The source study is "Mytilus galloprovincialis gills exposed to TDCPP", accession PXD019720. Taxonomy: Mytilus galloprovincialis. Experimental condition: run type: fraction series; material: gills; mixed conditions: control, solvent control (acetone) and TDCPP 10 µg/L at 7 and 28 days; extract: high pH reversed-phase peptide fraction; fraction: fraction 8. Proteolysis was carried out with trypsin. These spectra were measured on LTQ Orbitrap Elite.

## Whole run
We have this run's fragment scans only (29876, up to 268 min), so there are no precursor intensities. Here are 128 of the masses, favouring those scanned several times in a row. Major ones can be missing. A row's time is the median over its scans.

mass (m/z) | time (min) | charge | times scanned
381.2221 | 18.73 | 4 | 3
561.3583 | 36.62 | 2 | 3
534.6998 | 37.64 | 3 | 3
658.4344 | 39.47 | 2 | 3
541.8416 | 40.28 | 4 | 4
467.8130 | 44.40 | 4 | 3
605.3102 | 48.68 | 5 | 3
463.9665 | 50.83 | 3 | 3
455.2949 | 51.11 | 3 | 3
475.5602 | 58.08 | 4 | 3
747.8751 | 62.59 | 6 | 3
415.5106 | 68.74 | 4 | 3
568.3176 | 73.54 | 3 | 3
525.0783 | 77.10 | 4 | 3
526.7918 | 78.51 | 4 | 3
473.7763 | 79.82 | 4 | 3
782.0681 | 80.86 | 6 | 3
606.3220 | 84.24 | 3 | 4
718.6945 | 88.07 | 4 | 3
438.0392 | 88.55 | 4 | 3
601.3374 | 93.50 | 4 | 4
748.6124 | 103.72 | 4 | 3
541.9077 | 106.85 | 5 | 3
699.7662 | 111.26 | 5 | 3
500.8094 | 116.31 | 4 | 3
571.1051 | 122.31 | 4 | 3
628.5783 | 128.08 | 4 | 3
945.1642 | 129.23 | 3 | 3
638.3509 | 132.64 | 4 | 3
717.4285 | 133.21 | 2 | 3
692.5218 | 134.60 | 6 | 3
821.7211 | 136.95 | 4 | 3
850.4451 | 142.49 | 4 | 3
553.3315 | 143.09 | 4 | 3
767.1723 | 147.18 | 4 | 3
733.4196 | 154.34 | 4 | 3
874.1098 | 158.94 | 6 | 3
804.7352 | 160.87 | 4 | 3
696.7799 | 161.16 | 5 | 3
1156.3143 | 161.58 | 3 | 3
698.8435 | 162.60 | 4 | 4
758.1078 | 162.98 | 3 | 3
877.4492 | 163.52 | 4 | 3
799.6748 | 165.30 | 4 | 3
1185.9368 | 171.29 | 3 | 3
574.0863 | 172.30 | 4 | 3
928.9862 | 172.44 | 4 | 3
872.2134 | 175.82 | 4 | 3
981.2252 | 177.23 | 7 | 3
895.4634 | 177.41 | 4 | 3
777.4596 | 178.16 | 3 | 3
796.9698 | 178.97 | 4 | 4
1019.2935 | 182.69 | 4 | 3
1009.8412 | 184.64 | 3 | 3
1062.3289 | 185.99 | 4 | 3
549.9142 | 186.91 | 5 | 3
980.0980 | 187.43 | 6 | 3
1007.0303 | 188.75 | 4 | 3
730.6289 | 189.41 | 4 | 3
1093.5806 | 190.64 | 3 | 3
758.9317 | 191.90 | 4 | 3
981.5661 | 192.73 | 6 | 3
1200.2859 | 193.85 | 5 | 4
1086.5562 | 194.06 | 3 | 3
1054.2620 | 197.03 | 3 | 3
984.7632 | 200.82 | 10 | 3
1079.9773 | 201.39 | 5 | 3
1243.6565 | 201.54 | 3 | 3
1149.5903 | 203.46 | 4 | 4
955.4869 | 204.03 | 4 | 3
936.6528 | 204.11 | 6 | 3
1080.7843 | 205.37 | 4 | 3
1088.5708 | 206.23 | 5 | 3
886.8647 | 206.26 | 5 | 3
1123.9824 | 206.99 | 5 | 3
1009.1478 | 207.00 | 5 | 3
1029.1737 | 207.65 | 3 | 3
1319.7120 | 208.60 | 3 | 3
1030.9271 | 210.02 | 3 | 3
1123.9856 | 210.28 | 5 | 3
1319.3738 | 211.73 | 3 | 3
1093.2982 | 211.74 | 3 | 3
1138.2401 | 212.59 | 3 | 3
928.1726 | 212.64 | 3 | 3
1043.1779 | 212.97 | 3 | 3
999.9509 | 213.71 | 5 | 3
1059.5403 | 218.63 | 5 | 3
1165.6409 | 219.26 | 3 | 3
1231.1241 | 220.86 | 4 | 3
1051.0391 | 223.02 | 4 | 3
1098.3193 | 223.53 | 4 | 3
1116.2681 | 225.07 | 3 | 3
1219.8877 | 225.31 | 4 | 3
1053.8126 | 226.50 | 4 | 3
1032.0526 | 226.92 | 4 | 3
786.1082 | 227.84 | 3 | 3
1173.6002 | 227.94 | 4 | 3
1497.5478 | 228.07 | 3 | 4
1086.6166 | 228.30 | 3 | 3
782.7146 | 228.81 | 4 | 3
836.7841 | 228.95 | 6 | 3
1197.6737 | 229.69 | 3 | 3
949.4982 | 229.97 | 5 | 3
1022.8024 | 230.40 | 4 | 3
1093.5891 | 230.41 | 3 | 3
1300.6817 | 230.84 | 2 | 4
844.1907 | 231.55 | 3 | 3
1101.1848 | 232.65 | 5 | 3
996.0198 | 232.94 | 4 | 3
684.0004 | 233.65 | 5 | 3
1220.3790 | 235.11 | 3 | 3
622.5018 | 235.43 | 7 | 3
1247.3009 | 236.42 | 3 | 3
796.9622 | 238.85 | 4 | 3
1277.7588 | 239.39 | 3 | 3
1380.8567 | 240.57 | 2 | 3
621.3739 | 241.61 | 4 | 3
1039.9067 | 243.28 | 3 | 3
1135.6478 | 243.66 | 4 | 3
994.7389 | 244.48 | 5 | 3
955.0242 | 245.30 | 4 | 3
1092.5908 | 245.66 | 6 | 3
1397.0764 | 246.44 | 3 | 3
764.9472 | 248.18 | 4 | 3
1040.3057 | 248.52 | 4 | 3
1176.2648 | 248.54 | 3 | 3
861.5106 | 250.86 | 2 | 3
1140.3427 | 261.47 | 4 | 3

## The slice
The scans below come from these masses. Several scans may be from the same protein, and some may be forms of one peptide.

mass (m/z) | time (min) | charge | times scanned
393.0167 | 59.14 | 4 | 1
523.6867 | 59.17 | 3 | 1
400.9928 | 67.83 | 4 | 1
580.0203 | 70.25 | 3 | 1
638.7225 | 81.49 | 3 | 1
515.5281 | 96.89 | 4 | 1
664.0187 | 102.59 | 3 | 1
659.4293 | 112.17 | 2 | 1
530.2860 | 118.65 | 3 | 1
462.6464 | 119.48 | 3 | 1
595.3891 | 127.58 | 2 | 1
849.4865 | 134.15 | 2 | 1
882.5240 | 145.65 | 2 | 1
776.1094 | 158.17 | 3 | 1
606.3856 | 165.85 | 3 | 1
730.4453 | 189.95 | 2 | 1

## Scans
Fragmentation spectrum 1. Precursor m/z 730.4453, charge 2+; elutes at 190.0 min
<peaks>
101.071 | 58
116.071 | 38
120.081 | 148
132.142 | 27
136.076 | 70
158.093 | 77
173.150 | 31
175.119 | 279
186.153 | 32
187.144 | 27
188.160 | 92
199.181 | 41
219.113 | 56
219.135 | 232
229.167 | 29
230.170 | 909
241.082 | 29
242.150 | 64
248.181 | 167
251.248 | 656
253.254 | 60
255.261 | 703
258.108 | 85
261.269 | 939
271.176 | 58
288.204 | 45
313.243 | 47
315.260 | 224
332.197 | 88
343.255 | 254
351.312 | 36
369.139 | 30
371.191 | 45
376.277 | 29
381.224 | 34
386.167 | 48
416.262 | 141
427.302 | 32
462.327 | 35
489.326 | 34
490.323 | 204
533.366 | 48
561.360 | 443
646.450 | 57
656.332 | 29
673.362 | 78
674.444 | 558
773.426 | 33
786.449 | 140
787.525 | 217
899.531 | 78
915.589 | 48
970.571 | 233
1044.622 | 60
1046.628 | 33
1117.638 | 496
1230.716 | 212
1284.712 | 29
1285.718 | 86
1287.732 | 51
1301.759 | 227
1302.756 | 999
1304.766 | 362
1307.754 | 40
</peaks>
Annotation: 175.119 = y1, 288.204 = y2, 416.262 = y3, 673.362 = y5, 786.449 = y6, 899.531 = y7, 970.571 = y8, 1117.638 = y9, 343.255 = b1, 490.323 = b2, 561.360 = b3, 674.444 = b4, 787.525 = b5, 915.589 = b6, 1044.622 = b7, 158.093 = y1-NH3, 271.176 = y2-NH3, 656.332 = y5-NH3, 315.260 = a1, 462.327 = a2, 533.366 = a3, 646.450 = a4, 332.197 = internal-FAI, 371.191 = internal-IQE, 386.167 = internal-QEQ, 101.071 = imm(Q), 120.081 = imm(F), 230.170 = cleaved tag
Putative IDs:
* [TMT6plex]-LFAIIQEQLR [near certain, 99%]

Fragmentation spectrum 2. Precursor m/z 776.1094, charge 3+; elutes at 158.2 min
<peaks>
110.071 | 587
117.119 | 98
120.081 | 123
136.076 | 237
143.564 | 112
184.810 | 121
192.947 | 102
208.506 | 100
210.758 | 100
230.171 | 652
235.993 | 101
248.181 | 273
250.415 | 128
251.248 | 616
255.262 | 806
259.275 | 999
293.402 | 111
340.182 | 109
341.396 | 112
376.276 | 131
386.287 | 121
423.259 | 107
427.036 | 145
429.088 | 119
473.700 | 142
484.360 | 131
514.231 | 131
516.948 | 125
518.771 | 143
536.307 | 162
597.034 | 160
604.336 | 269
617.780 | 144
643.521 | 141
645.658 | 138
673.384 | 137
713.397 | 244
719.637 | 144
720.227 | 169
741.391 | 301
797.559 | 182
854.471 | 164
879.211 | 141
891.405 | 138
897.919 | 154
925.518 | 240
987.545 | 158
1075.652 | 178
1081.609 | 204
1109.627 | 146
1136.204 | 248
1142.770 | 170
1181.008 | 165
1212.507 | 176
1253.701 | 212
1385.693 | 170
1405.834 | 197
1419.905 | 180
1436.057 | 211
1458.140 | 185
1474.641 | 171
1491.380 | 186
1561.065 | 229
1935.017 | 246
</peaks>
Annotation: 376.276 = y1, 536.307 = y2, 604.336 = b3, 741.391 = b4, 854.471 = b5, 925.518 = b6, 1109.627 = b8, 987.545 = y6-NH3, 713.397 = a4, 110.071 = imm(H), 230.171 = cleaved tag
Putative IDs:
* [TMT6plex]-TC[Carbamidomethyl]LHIAAIVNNLQLC[Carbamidomethyl]K[TMT6plex] [likely, 80%]

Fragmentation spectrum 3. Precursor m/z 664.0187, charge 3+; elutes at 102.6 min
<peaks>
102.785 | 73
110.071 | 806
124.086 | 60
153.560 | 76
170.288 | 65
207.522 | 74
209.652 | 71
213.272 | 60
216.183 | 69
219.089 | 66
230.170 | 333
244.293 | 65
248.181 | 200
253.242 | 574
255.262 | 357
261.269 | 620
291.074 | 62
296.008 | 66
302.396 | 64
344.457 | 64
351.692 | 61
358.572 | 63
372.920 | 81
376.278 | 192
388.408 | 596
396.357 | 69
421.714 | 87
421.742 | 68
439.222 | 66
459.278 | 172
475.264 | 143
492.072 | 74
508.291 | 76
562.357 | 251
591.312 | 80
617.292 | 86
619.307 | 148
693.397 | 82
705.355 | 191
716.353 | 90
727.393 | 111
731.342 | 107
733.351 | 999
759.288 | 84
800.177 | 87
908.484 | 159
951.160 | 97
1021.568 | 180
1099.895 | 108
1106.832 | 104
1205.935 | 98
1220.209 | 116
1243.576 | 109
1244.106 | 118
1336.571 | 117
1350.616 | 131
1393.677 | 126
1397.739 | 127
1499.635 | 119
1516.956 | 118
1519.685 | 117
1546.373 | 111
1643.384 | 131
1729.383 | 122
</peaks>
Annotation: 376.278 = y1, 562.357 = y2, 693.397 = y3, 908.484 = y5, 1021.568 = y6, 459.278 = b3, 619.307 = b4, 733.351 = b5, 591.312 = a4, 705.355 = a5, 110.071 = imm(H), 230.170 = cleaved tag
Putative IDs:
* [TMT6plex]-GTAC[Carbamidomethyl]NHVISQMWK[TMT6plex] [near certain, 99%]

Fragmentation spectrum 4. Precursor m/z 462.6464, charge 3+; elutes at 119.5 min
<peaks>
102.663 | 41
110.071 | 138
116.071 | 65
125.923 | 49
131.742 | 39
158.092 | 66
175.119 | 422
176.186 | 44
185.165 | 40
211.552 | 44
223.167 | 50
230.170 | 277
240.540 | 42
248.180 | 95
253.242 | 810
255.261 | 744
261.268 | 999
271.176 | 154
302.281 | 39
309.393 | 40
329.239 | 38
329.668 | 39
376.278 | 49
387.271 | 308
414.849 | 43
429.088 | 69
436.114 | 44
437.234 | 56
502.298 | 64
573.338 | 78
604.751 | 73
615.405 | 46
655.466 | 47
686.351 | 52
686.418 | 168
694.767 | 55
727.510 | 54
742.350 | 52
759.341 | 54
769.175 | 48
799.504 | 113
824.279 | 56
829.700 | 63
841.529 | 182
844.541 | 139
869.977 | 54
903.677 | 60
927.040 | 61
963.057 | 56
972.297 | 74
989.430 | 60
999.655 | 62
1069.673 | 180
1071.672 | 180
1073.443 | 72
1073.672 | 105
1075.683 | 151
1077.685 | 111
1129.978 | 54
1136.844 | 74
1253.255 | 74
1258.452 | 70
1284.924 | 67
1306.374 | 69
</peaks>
Annotation: 175.119 = y1, 387.271 = y3, 502.298 = y4, 573.338 = y5, 686.418 = y6, 799.504 = y7, 999.655 = b5, 158.092 = y1-NH3, 271.176 = y2-NH3, 230.170 = cleaved tag
Putative IDs:
* [TMT6plex]-K[TMT6plex]LLADVLR [near certain, 98%]

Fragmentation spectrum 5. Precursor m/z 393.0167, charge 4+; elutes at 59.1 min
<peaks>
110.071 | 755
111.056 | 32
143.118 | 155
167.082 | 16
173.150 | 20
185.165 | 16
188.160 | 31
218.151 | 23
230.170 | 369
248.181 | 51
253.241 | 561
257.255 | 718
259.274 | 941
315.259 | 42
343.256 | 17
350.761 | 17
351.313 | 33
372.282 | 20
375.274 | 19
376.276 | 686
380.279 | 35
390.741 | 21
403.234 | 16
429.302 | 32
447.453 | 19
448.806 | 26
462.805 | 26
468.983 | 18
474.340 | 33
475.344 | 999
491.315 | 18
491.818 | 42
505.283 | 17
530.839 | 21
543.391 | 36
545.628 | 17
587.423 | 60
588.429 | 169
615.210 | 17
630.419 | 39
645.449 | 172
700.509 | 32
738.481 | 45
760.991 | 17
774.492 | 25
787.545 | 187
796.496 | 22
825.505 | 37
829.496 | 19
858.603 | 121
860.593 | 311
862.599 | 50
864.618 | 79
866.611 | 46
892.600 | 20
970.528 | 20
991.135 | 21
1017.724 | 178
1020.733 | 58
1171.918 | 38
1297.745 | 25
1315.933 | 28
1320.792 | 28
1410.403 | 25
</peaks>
Annotation: 376.276 = y1, 475.344 = y2, 588.429 = y3, 645.449 = y4, 491.818 = y7++, 587.423 = b1, 700.509 = b2, 350.761 = b2++, 787.545 = b3, 462.805 = b4++, 491.315 = b5++, 110.071 = imm(H), 230.170 = cleaved tag
Putative IDs:
* [TMT6plex]-K[TMT6plex]LSHGIVK[TMT6plex] [near certain, 99%]

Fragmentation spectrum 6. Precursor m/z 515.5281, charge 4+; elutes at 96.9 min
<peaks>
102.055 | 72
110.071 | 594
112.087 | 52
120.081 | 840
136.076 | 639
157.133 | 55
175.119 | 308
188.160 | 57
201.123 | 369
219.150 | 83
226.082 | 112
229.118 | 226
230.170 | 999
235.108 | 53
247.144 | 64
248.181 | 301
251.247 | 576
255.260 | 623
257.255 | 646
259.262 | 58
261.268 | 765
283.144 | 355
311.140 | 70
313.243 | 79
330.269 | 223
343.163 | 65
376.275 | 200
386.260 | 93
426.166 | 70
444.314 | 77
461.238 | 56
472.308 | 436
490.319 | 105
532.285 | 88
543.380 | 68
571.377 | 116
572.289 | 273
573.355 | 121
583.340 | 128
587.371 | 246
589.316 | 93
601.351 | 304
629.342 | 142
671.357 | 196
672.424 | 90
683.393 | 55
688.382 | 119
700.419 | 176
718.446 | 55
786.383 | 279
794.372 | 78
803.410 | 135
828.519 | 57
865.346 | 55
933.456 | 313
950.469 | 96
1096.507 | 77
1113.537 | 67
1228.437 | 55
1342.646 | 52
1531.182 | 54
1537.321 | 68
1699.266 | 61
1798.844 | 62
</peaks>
Annotation: 175.119 = y1, 589.316 = y5, 688.382 = y6, 803.410 = y7, 950.469 = y8, 1113.537 = y9, 229.118 = b2, 343.163 = b3, 700.419 = b4, 572.289 = y5-NH3, 671.357 = y6-NH3, 786.383 = y7-NH3, 933.456 = y8-NH3, 1096.507 = y9-NH3, 1342.646 = y11-NH3, 683.393 = b4-NH3, 201.123 = a2, 672.424 = a4, 426.166 = internal-YFD, 571.377 = internal-NK[TMT6plex]V, 583.340 = internal-ENK[TMT6plex]-H2O, 601.351 = internal-ENK[TMT6plex], 718.446 = internal-NK[TMT6plex]VF, 102.055 = imm(E), 112.087 = imm(R-NH3), 120.081 = imm(F), 136.076 = imm(Y), 230.170 = cleaved tag
Putative IDs:
* VENK[TMT6plex]VFYFDVGSNRR [near certain, 99%]

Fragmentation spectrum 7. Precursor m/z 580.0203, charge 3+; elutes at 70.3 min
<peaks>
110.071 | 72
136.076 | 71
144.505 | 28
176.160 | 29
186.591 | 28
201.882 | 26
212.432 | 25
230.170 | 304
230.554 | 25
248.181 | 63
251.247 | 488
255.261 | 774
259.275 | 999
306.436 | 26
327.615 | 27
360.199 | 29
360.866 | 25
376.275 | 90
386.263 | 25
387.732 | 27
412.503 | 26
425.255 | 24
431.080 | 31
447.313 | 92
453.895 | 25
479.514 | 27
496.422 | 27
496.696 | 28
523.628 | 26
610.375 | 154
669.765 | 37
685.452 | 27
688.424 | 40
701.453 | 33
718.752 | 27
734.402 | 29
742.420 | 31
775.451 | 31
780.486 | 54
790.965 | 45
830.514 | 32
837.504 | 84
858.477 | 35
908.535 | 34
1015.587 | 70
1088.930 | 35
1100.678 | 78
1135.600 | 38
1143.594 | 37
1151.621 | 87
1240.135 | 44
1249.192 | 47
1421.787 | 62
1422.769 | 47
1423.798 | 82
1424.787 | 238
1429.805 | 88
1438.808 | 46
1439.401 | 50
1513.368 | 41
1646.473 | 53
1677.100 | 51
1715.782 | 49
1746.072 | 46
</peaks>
Annotation: 376.275 = y1, 447.313 = y2, 610.375 = y3, 780.486 = y5, 837.504 = y6, 908.535 = y7, 1151.621 = y9, 830.514 = b3, 1015.587 = b6, 136.076 = imm(Y), 230.170 = cleaved tag
Putative IDs:
* [TMT6plex]-K[TMT6plex]NEAGGIYAK[TMT6plex] [very likely, 90%]

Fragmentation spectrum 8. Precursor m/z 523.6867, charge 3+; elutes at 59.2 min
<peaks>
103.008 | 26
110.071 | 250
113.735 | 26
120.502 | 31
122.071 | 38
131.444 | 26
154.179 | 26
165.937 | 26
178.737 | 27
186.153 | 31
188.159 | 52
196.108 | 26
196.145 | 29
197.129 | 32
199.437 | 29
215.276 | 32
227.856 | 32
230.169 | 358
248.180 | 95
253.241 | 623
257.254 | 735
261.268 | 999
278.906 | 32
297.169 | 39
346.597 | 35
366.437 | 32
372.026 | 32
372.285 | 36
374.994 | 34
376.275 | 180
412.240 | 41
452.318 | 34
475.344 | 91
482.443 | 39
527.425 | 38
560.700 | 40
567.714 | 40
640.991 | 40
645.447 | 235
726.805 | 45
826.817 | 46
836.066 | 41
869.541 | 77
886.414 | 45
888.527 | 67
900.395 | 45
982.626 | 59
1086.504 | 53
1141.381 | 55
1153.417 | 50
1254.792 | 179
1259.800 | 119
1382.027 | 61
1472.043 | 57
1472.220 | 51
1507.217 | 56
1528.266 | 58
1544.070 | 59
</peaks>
The same neutral mass as scan 5, at another charge and at about the same time. The peaks in common include that scan's y1, y2 and y4.
Annotation: 376.275 = y1, 475.344 = y2, 645.447 = y4, 869.541 = y6, 982.626 = y7, 110.071 = imm(H), 230.169 = cleaved tag
Putative IDs:
* [TMT6plex]-K[TMT6plex]LSHGIVK[TMT6plex] [near certain, 98%]

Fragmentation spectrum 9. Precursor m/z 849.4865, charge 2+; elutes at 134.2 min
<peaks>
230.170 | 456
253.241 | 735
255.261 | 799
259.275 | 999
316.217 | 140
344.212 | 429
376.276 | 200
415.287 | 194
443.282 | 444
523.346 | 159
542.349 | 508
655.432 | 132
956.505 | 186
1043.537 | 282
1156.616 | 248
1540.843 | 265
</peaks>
Annotation: 376.276 = y1, 523.346 = y2, 956.505 = y7, 1043.537 = y8, 1156.616 = y9, 344.212 = b1, 443.282 = b2, 542.349 = b3, 655.432 = b4, 316.217 = a1, 415.287 = a2, 230.170 = cleaved tag
Putative IDs:
* [TMT6plex]-NVVLSGGSTMFK[TMT6plex] [near certain, 99%]

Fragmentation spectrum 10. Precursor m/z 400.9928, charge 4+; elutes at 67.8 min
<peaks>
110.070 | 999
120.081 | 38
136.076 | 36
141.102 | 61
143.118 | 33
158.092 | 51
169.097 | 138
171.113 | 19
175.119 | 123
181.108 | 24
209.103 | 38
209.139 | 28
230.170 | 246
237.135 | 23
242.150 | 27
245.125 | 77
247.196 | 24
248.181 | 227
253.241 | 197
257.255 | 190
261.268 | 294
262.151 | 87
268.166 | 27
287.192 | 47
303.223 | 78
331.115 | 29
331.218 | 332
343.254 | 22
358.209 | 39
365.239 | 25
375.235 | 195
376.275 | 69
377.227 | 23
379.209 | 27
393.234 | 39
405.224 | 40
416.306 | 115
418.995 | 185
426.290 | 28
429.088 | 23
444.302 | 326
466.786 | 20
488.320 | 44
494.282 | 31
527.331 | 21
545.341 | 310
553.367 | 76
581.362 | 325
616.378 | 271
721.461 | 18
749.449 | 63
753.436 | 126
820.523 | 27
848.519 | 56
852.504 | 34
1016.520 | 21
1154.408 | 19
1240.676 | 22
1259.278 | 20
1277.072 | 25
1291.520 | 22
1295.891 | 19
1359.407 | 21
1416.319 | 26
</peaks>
Annotation: 175.119 = y1, 262.151 = y2, 375.235 = y3, 488.320 = y4, 545.341 = y5, 616.378 = y6, 753.436 = y7, 852.504 = y8, 331.218 = b1, 444.302 = b2, 581.362 = b3, 749.449 = b5, 848.519 = b6, 158.092 = y1-NH3, 245.125 = y2-NH3, 358.209 = y3-NH3, 527.331 = y5-H2O, 426.290 = b2-H2O, 303.223 = a1, 416.306 = a2, 553.367 = a3, 820.523 = a6, 141.102 = internal-PA-CO, 143.118 = internal-AV-CO, 169.097 = internal-PA, 171.113 = internal-AV, 181.108 = internal-HA-CO, 209.103 = internal-HA, 209.139 = internal-VH-CO, 237.135 = internal-VH, 242.150 = internal-AGI, 268.166 = internal-PAV, 379.209 = internal-AVHA, 405.224 = internal-HPAV, 110.070 = imm(H), 230.170 = cleaved tag
Putative IDs:
* [TMT6plex]-TLHPAVHAGILSR [near certain, 99%]

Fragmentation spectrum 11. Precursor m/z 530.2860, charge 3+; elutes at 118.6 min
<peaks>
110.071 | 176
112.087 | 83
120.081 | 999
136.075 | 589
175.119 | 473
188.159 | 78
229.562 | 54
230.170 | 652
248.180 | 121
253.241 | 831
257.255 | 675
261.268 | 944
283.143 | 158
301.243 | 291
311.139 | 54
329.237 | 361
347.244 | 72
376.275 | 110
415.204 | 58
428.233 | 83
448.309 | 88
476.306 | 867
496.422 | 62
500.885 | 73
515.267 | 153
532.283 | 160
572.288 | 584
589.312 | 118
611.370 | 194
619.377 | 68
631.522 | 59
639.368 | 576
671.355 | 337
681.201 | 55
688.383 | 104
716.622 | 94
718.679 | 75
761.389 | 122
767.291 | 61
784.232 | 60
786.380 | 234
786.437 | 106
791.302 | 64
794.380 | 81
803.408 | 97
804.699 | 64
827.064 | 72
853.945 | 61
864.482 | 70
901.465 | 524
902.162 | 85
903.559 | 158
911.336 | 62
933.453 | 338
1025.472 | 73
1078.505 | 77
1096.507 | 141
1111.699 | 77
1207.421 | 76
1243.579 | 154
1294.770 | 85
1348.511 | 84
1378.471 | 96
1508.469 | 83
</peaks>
Relative to scan 6, this peptide measures about 470.25 Da lighter. Recurring here: that scan's y1, y5, y6 and y7.
Annotation: 175.119 = y1, 589.312 = y5, 688.383 = y6, 803.408 = y7, 329.237 = b1, 476.306 = b2, 639.368 = b3, 786.437 = b4, 901.465 = b5, 428.233 = y3-NH3, 515.267 = y4-NH3, 572.288 = y5-NH3, 671.355 = y6-NH3, 786.380 = y7-NH3, 933.453 = y8-NH3, 1096.507 = y9-NH3, 1243.579 = y10-NH3, 301.243 = a1, 448.309 = a2, 611.370 = a3, 283.143 = internal-FY-CO, 311.139 = internal-FY, 415.204 = internal-GSNR, 112.087 = imm(R-NH3), 120.081 = imm(F), 136.075 = imm(Y), 230.170 = cleaved tag
Putative IDs:
* [TMT6plex]-VFYFDVGSNRR [near certain, 99%]

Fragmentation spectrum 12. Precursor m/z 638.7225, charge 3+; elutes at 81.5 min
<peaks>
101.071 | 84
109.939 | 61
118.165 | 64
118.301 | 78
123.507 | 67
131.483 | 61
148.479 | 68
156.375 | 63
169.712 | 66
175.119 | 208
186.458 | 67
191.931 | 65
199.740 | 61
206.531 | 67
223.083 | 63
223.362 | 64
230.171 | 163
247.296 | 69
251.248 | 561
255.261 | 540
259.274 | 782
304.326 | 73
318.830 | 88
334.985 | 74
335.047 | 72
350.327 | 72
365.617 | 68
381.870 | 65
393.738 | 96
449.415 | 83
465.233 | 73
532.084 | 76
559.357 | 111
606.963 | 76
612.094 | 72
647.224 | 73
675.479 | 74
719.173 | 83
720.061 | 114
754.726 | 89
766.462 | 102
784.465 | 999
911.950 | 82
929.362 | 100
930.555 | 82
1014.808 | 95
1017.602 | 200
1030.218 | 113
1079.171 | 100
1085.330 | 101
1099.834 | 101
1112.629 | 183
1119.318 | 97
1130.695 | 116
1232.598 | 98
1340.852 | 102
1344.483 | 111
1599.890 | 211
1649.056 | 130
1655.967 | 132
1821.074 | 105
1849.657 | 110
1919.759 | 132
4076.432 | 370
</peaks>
Annotation: 175.119 = y1, 559.357 = y5, 784.465 = y7, 1112.629 = y10, 1017.602 = b5, 1130.695 = b6, 766.462 = y7-H2O, 101.071 = imm(Q), 230.171 = cleaved tag
Putative IDs:
* [TMT6plex]-TK[TMT6plex]NSQIPQGTLIR [very likely, 90%]

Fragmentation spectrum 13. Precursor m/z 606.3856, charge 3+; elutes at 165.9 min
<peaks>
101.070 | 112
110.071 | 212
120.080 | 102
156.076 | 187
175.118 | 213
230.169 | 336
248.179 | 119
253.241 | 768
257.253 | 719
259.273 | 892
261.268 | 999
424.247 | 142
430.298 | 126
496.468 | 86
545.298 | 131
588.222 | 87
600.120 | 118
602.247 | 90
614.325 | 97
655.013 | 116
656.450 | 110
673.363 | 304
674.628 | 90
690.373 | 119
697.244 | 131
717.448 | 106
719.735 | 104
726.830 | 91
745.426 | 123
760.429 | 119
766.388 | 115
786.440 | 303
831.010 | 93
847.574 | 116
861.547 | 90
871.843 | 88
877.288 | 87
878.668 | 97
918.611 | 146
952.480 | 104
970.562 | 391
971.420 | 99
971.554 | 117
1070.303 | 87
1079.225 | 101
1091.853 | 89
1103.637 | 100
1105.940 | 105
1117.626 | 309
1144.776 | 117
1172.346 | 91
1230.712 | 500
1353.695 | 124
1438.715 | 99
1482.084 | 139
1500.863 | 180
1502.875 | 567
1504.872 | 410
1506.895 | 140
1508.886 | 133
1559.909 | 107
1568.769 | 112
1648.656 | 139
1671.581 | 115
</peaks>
Against scan 1, this peptide measures about 357.26 Da heavier. The peaks in common include that scan's y1, y5, y6, y8 and y9. Shifted by that mass: scan 1's b2 to 847.574 (b3 here), b3 to 918.611 (b4 here), b5 to 1144.776 (b6 here).
Annotation: 175.118 = y1, 545.298 = y4, 673.363 = y5, 786.440 = y6, 970.562 = y8, 1117.626 = y9, 1230.712 = y10, 847.574 = b3, 918.611 = b4, 1144.776 = b6, 101.070 = imm(Q), 120.080 = imm(F), 230.169 = cleaved tag
Putative IDs:
* [TMT6plex]-K[TMT6plex]LFAIIQEQLR [near certain, 99%]

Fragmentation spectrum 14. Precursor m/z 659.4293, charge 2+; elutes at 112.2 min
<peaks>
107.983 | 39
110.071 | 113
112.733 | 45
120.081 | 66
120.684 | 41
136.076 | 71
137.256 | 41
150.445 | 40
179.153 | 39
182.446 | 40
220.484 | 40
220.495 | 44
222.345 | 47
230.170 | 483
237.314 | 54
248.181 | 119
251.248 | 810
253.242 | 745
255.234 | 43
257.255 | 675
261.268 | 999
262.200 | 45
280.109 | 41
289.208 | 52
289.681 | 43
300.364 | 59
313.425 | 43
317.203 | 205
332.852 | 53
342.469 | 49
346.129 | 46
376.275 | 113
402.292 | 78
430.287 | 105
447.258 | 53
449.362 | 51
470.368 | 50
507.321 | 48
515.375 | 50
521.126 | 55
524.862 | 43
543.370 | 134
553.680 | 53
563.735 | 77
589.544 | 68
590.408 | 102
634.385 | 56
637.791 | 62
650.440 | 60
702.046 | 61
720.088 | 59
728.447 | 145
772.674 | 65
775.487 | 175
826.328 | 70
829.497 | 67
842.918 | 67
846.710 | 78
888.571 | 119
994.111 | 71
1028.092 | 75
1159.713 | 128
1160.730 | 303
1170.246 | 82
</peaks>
Annotation: 376.275 = y1, 590.408 = y3, 775.487 = y5, 888.571 = y6, 317.203 = b1, 430.287 = b2, 543.370 = b3, 728.447 = b5, 829.497 = b6, 289.208 = a1, 402.292 = a2, 515.375 = a3, 230.170 = cleaved tag
Putative IDs:
* [TMT6plex]-SLIGQTLK[TMT6plex] [near certain, 98%]

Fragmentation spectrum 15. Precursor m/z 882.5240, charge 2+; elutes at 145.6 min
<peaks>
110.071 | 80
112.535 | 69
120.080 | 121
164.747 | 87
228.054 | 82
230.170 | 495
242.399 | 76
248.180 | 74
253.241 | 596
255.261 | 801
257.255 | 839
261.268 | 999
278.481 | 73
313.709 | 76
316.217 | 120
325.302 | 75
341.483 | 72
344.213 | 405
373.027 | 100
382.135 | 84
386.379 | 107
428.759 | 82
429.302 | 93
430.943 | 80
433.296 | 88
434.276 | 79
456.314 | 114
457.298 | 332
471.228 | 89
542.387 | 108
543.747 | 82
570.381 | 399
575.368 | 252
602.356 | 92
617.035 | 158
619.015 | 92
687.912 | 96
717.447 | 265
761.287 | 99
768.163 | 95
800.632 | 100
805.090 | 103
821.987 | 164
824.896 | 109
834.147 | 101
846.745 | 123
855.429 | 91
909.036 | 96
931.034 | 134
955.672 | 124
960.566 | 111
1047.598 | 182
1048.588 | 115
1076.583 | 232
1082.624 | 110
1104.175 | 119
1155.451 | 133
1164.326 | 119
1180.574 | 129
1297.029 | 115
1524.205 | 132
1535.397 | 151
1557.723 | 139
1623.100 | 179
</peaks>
Annotation: 433.296 = y2, 575.368 = y4, 960.566 = y8, 1047.598 = y9, 344.213 = b1, 457.298 = b2, 570.381 = b3, 717.447 = b4, 1076.583 = b8, 316.217 = a1, 429.302 = a2, 542.387 = a3, 120.080 = imm(F), 230.170 = cleaved tag
Putative IDs:
* [TMT6plex]-NILFSGTNIAAGK[TMT6plex] [near certain, 99%]

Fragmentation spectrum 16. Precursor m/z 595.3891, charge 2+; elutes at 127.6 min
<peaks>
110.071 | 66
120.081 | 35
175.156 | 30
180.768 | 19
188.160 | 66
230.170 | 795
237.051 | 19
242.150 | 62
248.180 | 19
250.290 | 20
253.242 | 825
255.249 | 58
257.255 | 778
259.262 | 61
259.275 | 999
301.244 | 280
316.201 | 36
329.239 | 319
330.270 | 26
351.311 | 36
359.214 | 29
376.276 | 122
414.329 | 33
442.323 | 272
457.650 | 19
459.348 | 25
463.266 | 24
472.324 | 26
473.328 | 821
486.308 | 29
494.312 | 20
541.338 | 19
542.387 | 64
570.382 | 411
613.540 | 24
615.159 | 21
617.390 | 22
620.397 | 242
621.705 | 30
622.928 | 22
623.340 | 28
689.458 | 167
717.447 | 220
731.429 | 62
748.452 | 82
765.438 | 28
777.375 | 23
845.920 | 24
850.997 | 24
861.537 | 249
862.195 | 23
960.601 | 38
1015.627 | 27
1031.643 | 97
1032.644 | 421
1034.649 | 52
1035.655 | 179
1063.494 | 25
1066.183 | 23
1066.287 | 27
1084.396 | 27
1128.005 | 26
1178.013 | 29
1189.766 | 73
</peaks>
Annotation: no ion series assigned
Putative IDs: none found

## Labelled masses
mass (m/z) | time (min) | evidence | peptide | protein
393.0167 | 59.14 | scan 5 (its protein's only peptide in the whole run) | [TMT6plex]-K[TMT6plex]LSHGIVK[TMT6plex] | Periplasmic divalent cation tolerance protein (A0A8B6HSX7) (rests on one peptide)
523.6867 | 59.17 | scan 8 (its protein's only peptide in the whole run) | [TMT6plex]-K[TMT6plex]LSHGIVK[TMT6plex] | Periplasmic divalent cation tolerance protein (A0A8B6HSX7) (rests on one peptide)
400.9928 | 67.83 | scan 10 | [TMT6plex]-TLHPAVHAGILSR | Bifunctional purine biosynthesis protein ATIC (A0A8B6CPA4)
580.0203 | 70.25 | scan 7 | [TMT6plex]-K[TMT6plex]NEAGGIYAK[TMT6plex] | Chitin-binding type-4 domain-containing protein (A0A3R5SNF3)
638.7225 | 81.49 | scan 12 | [TMT6plex]-TK[TMT6plex]NSQIPQGTLIR | EF-hand domain-containing family member C2 (A0A8B6FB46)
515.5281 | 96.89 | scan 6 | VENK[TMT6plex]VFYFDVGSNRR | Uncharacterized protein (A0A8B6GBU1)
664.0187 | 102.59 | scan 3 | [TMT6plex]-GTAC[Carbamidomethyl]NHVISQMWK[TMT6plex] | Calcium-transporting ATPase (A0A8B6G4H0)
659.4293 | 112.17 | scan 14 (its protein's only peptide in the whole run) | [TMT6plex]-SLIGQTLK[TMT6plex] | Uncharacterized protein (A0A8B6CL77) (rests on one peptide)
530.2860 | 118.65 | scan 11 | [TMT6plex]-VFYFDVGSNRR | Uncharacterized protein (A0A8B6GBU1)
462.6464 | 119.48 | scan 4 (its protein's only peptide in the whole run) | [TMT6plex]-K[TMT6plex]LLADVLR | Cilia- and flagella-associated protein 53 (A0A8B6BL13) (rests on one peptide)
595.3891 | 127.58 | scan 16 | unassigned | -
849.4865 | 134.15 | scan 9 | [TMT6plex]-NVVLSGGSTMFK[TMT6plex] | Actin-related protein 3 (A0A8B6HFP1)
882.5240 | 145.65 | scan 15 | [TMT6plex]-NILFSGTNIAAGK[TMT6plex] | Calcium-transporting ATPase (A0A8B6G4H0)
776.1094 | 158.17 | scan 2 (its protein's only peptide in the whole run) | [TMT6plex]-TC[Carbamidomethyl]LHIAAIVNNLQLC[Carbamidomethyl]K[TMT6plex] (uncertain) | Uncharacterized protein (A0A8B6G7P5), if the peptide is right (rests on one peptide)
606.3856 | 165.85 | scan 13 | [TMT6plex]-K[TMT6plex]LFAIIQEQLR | EF-hand domain-containing family member C2 (A0A8B6FB46)
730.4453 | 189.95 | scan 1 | [TMT6plex]-LFAIIQEQLR | EF-hand domain-containing family member C2 (A0A8B6FB46)

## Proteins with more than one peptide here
- Scans 1, 12 and 13: 3 peptides of EF-hand domain-containing family member C2 (MGAL_10B086786, A0A8B6FB46). These scans cover residues 132-144 and 628-638 of its 757 residues.
- Scans 3 and 15: 2 peptides of Calcium-transporting ATPase (MGAL_10B034809, A0A8B6G4H0). These scans cover residues 206-218 and 468-480 of its 998 residues.
- Scans 6 and 11: 2 peptides of Uncharacterized protein (MGAL_10B058180, A0A8B6GBU1). These scans cover residues 282-296 of its 351 residues.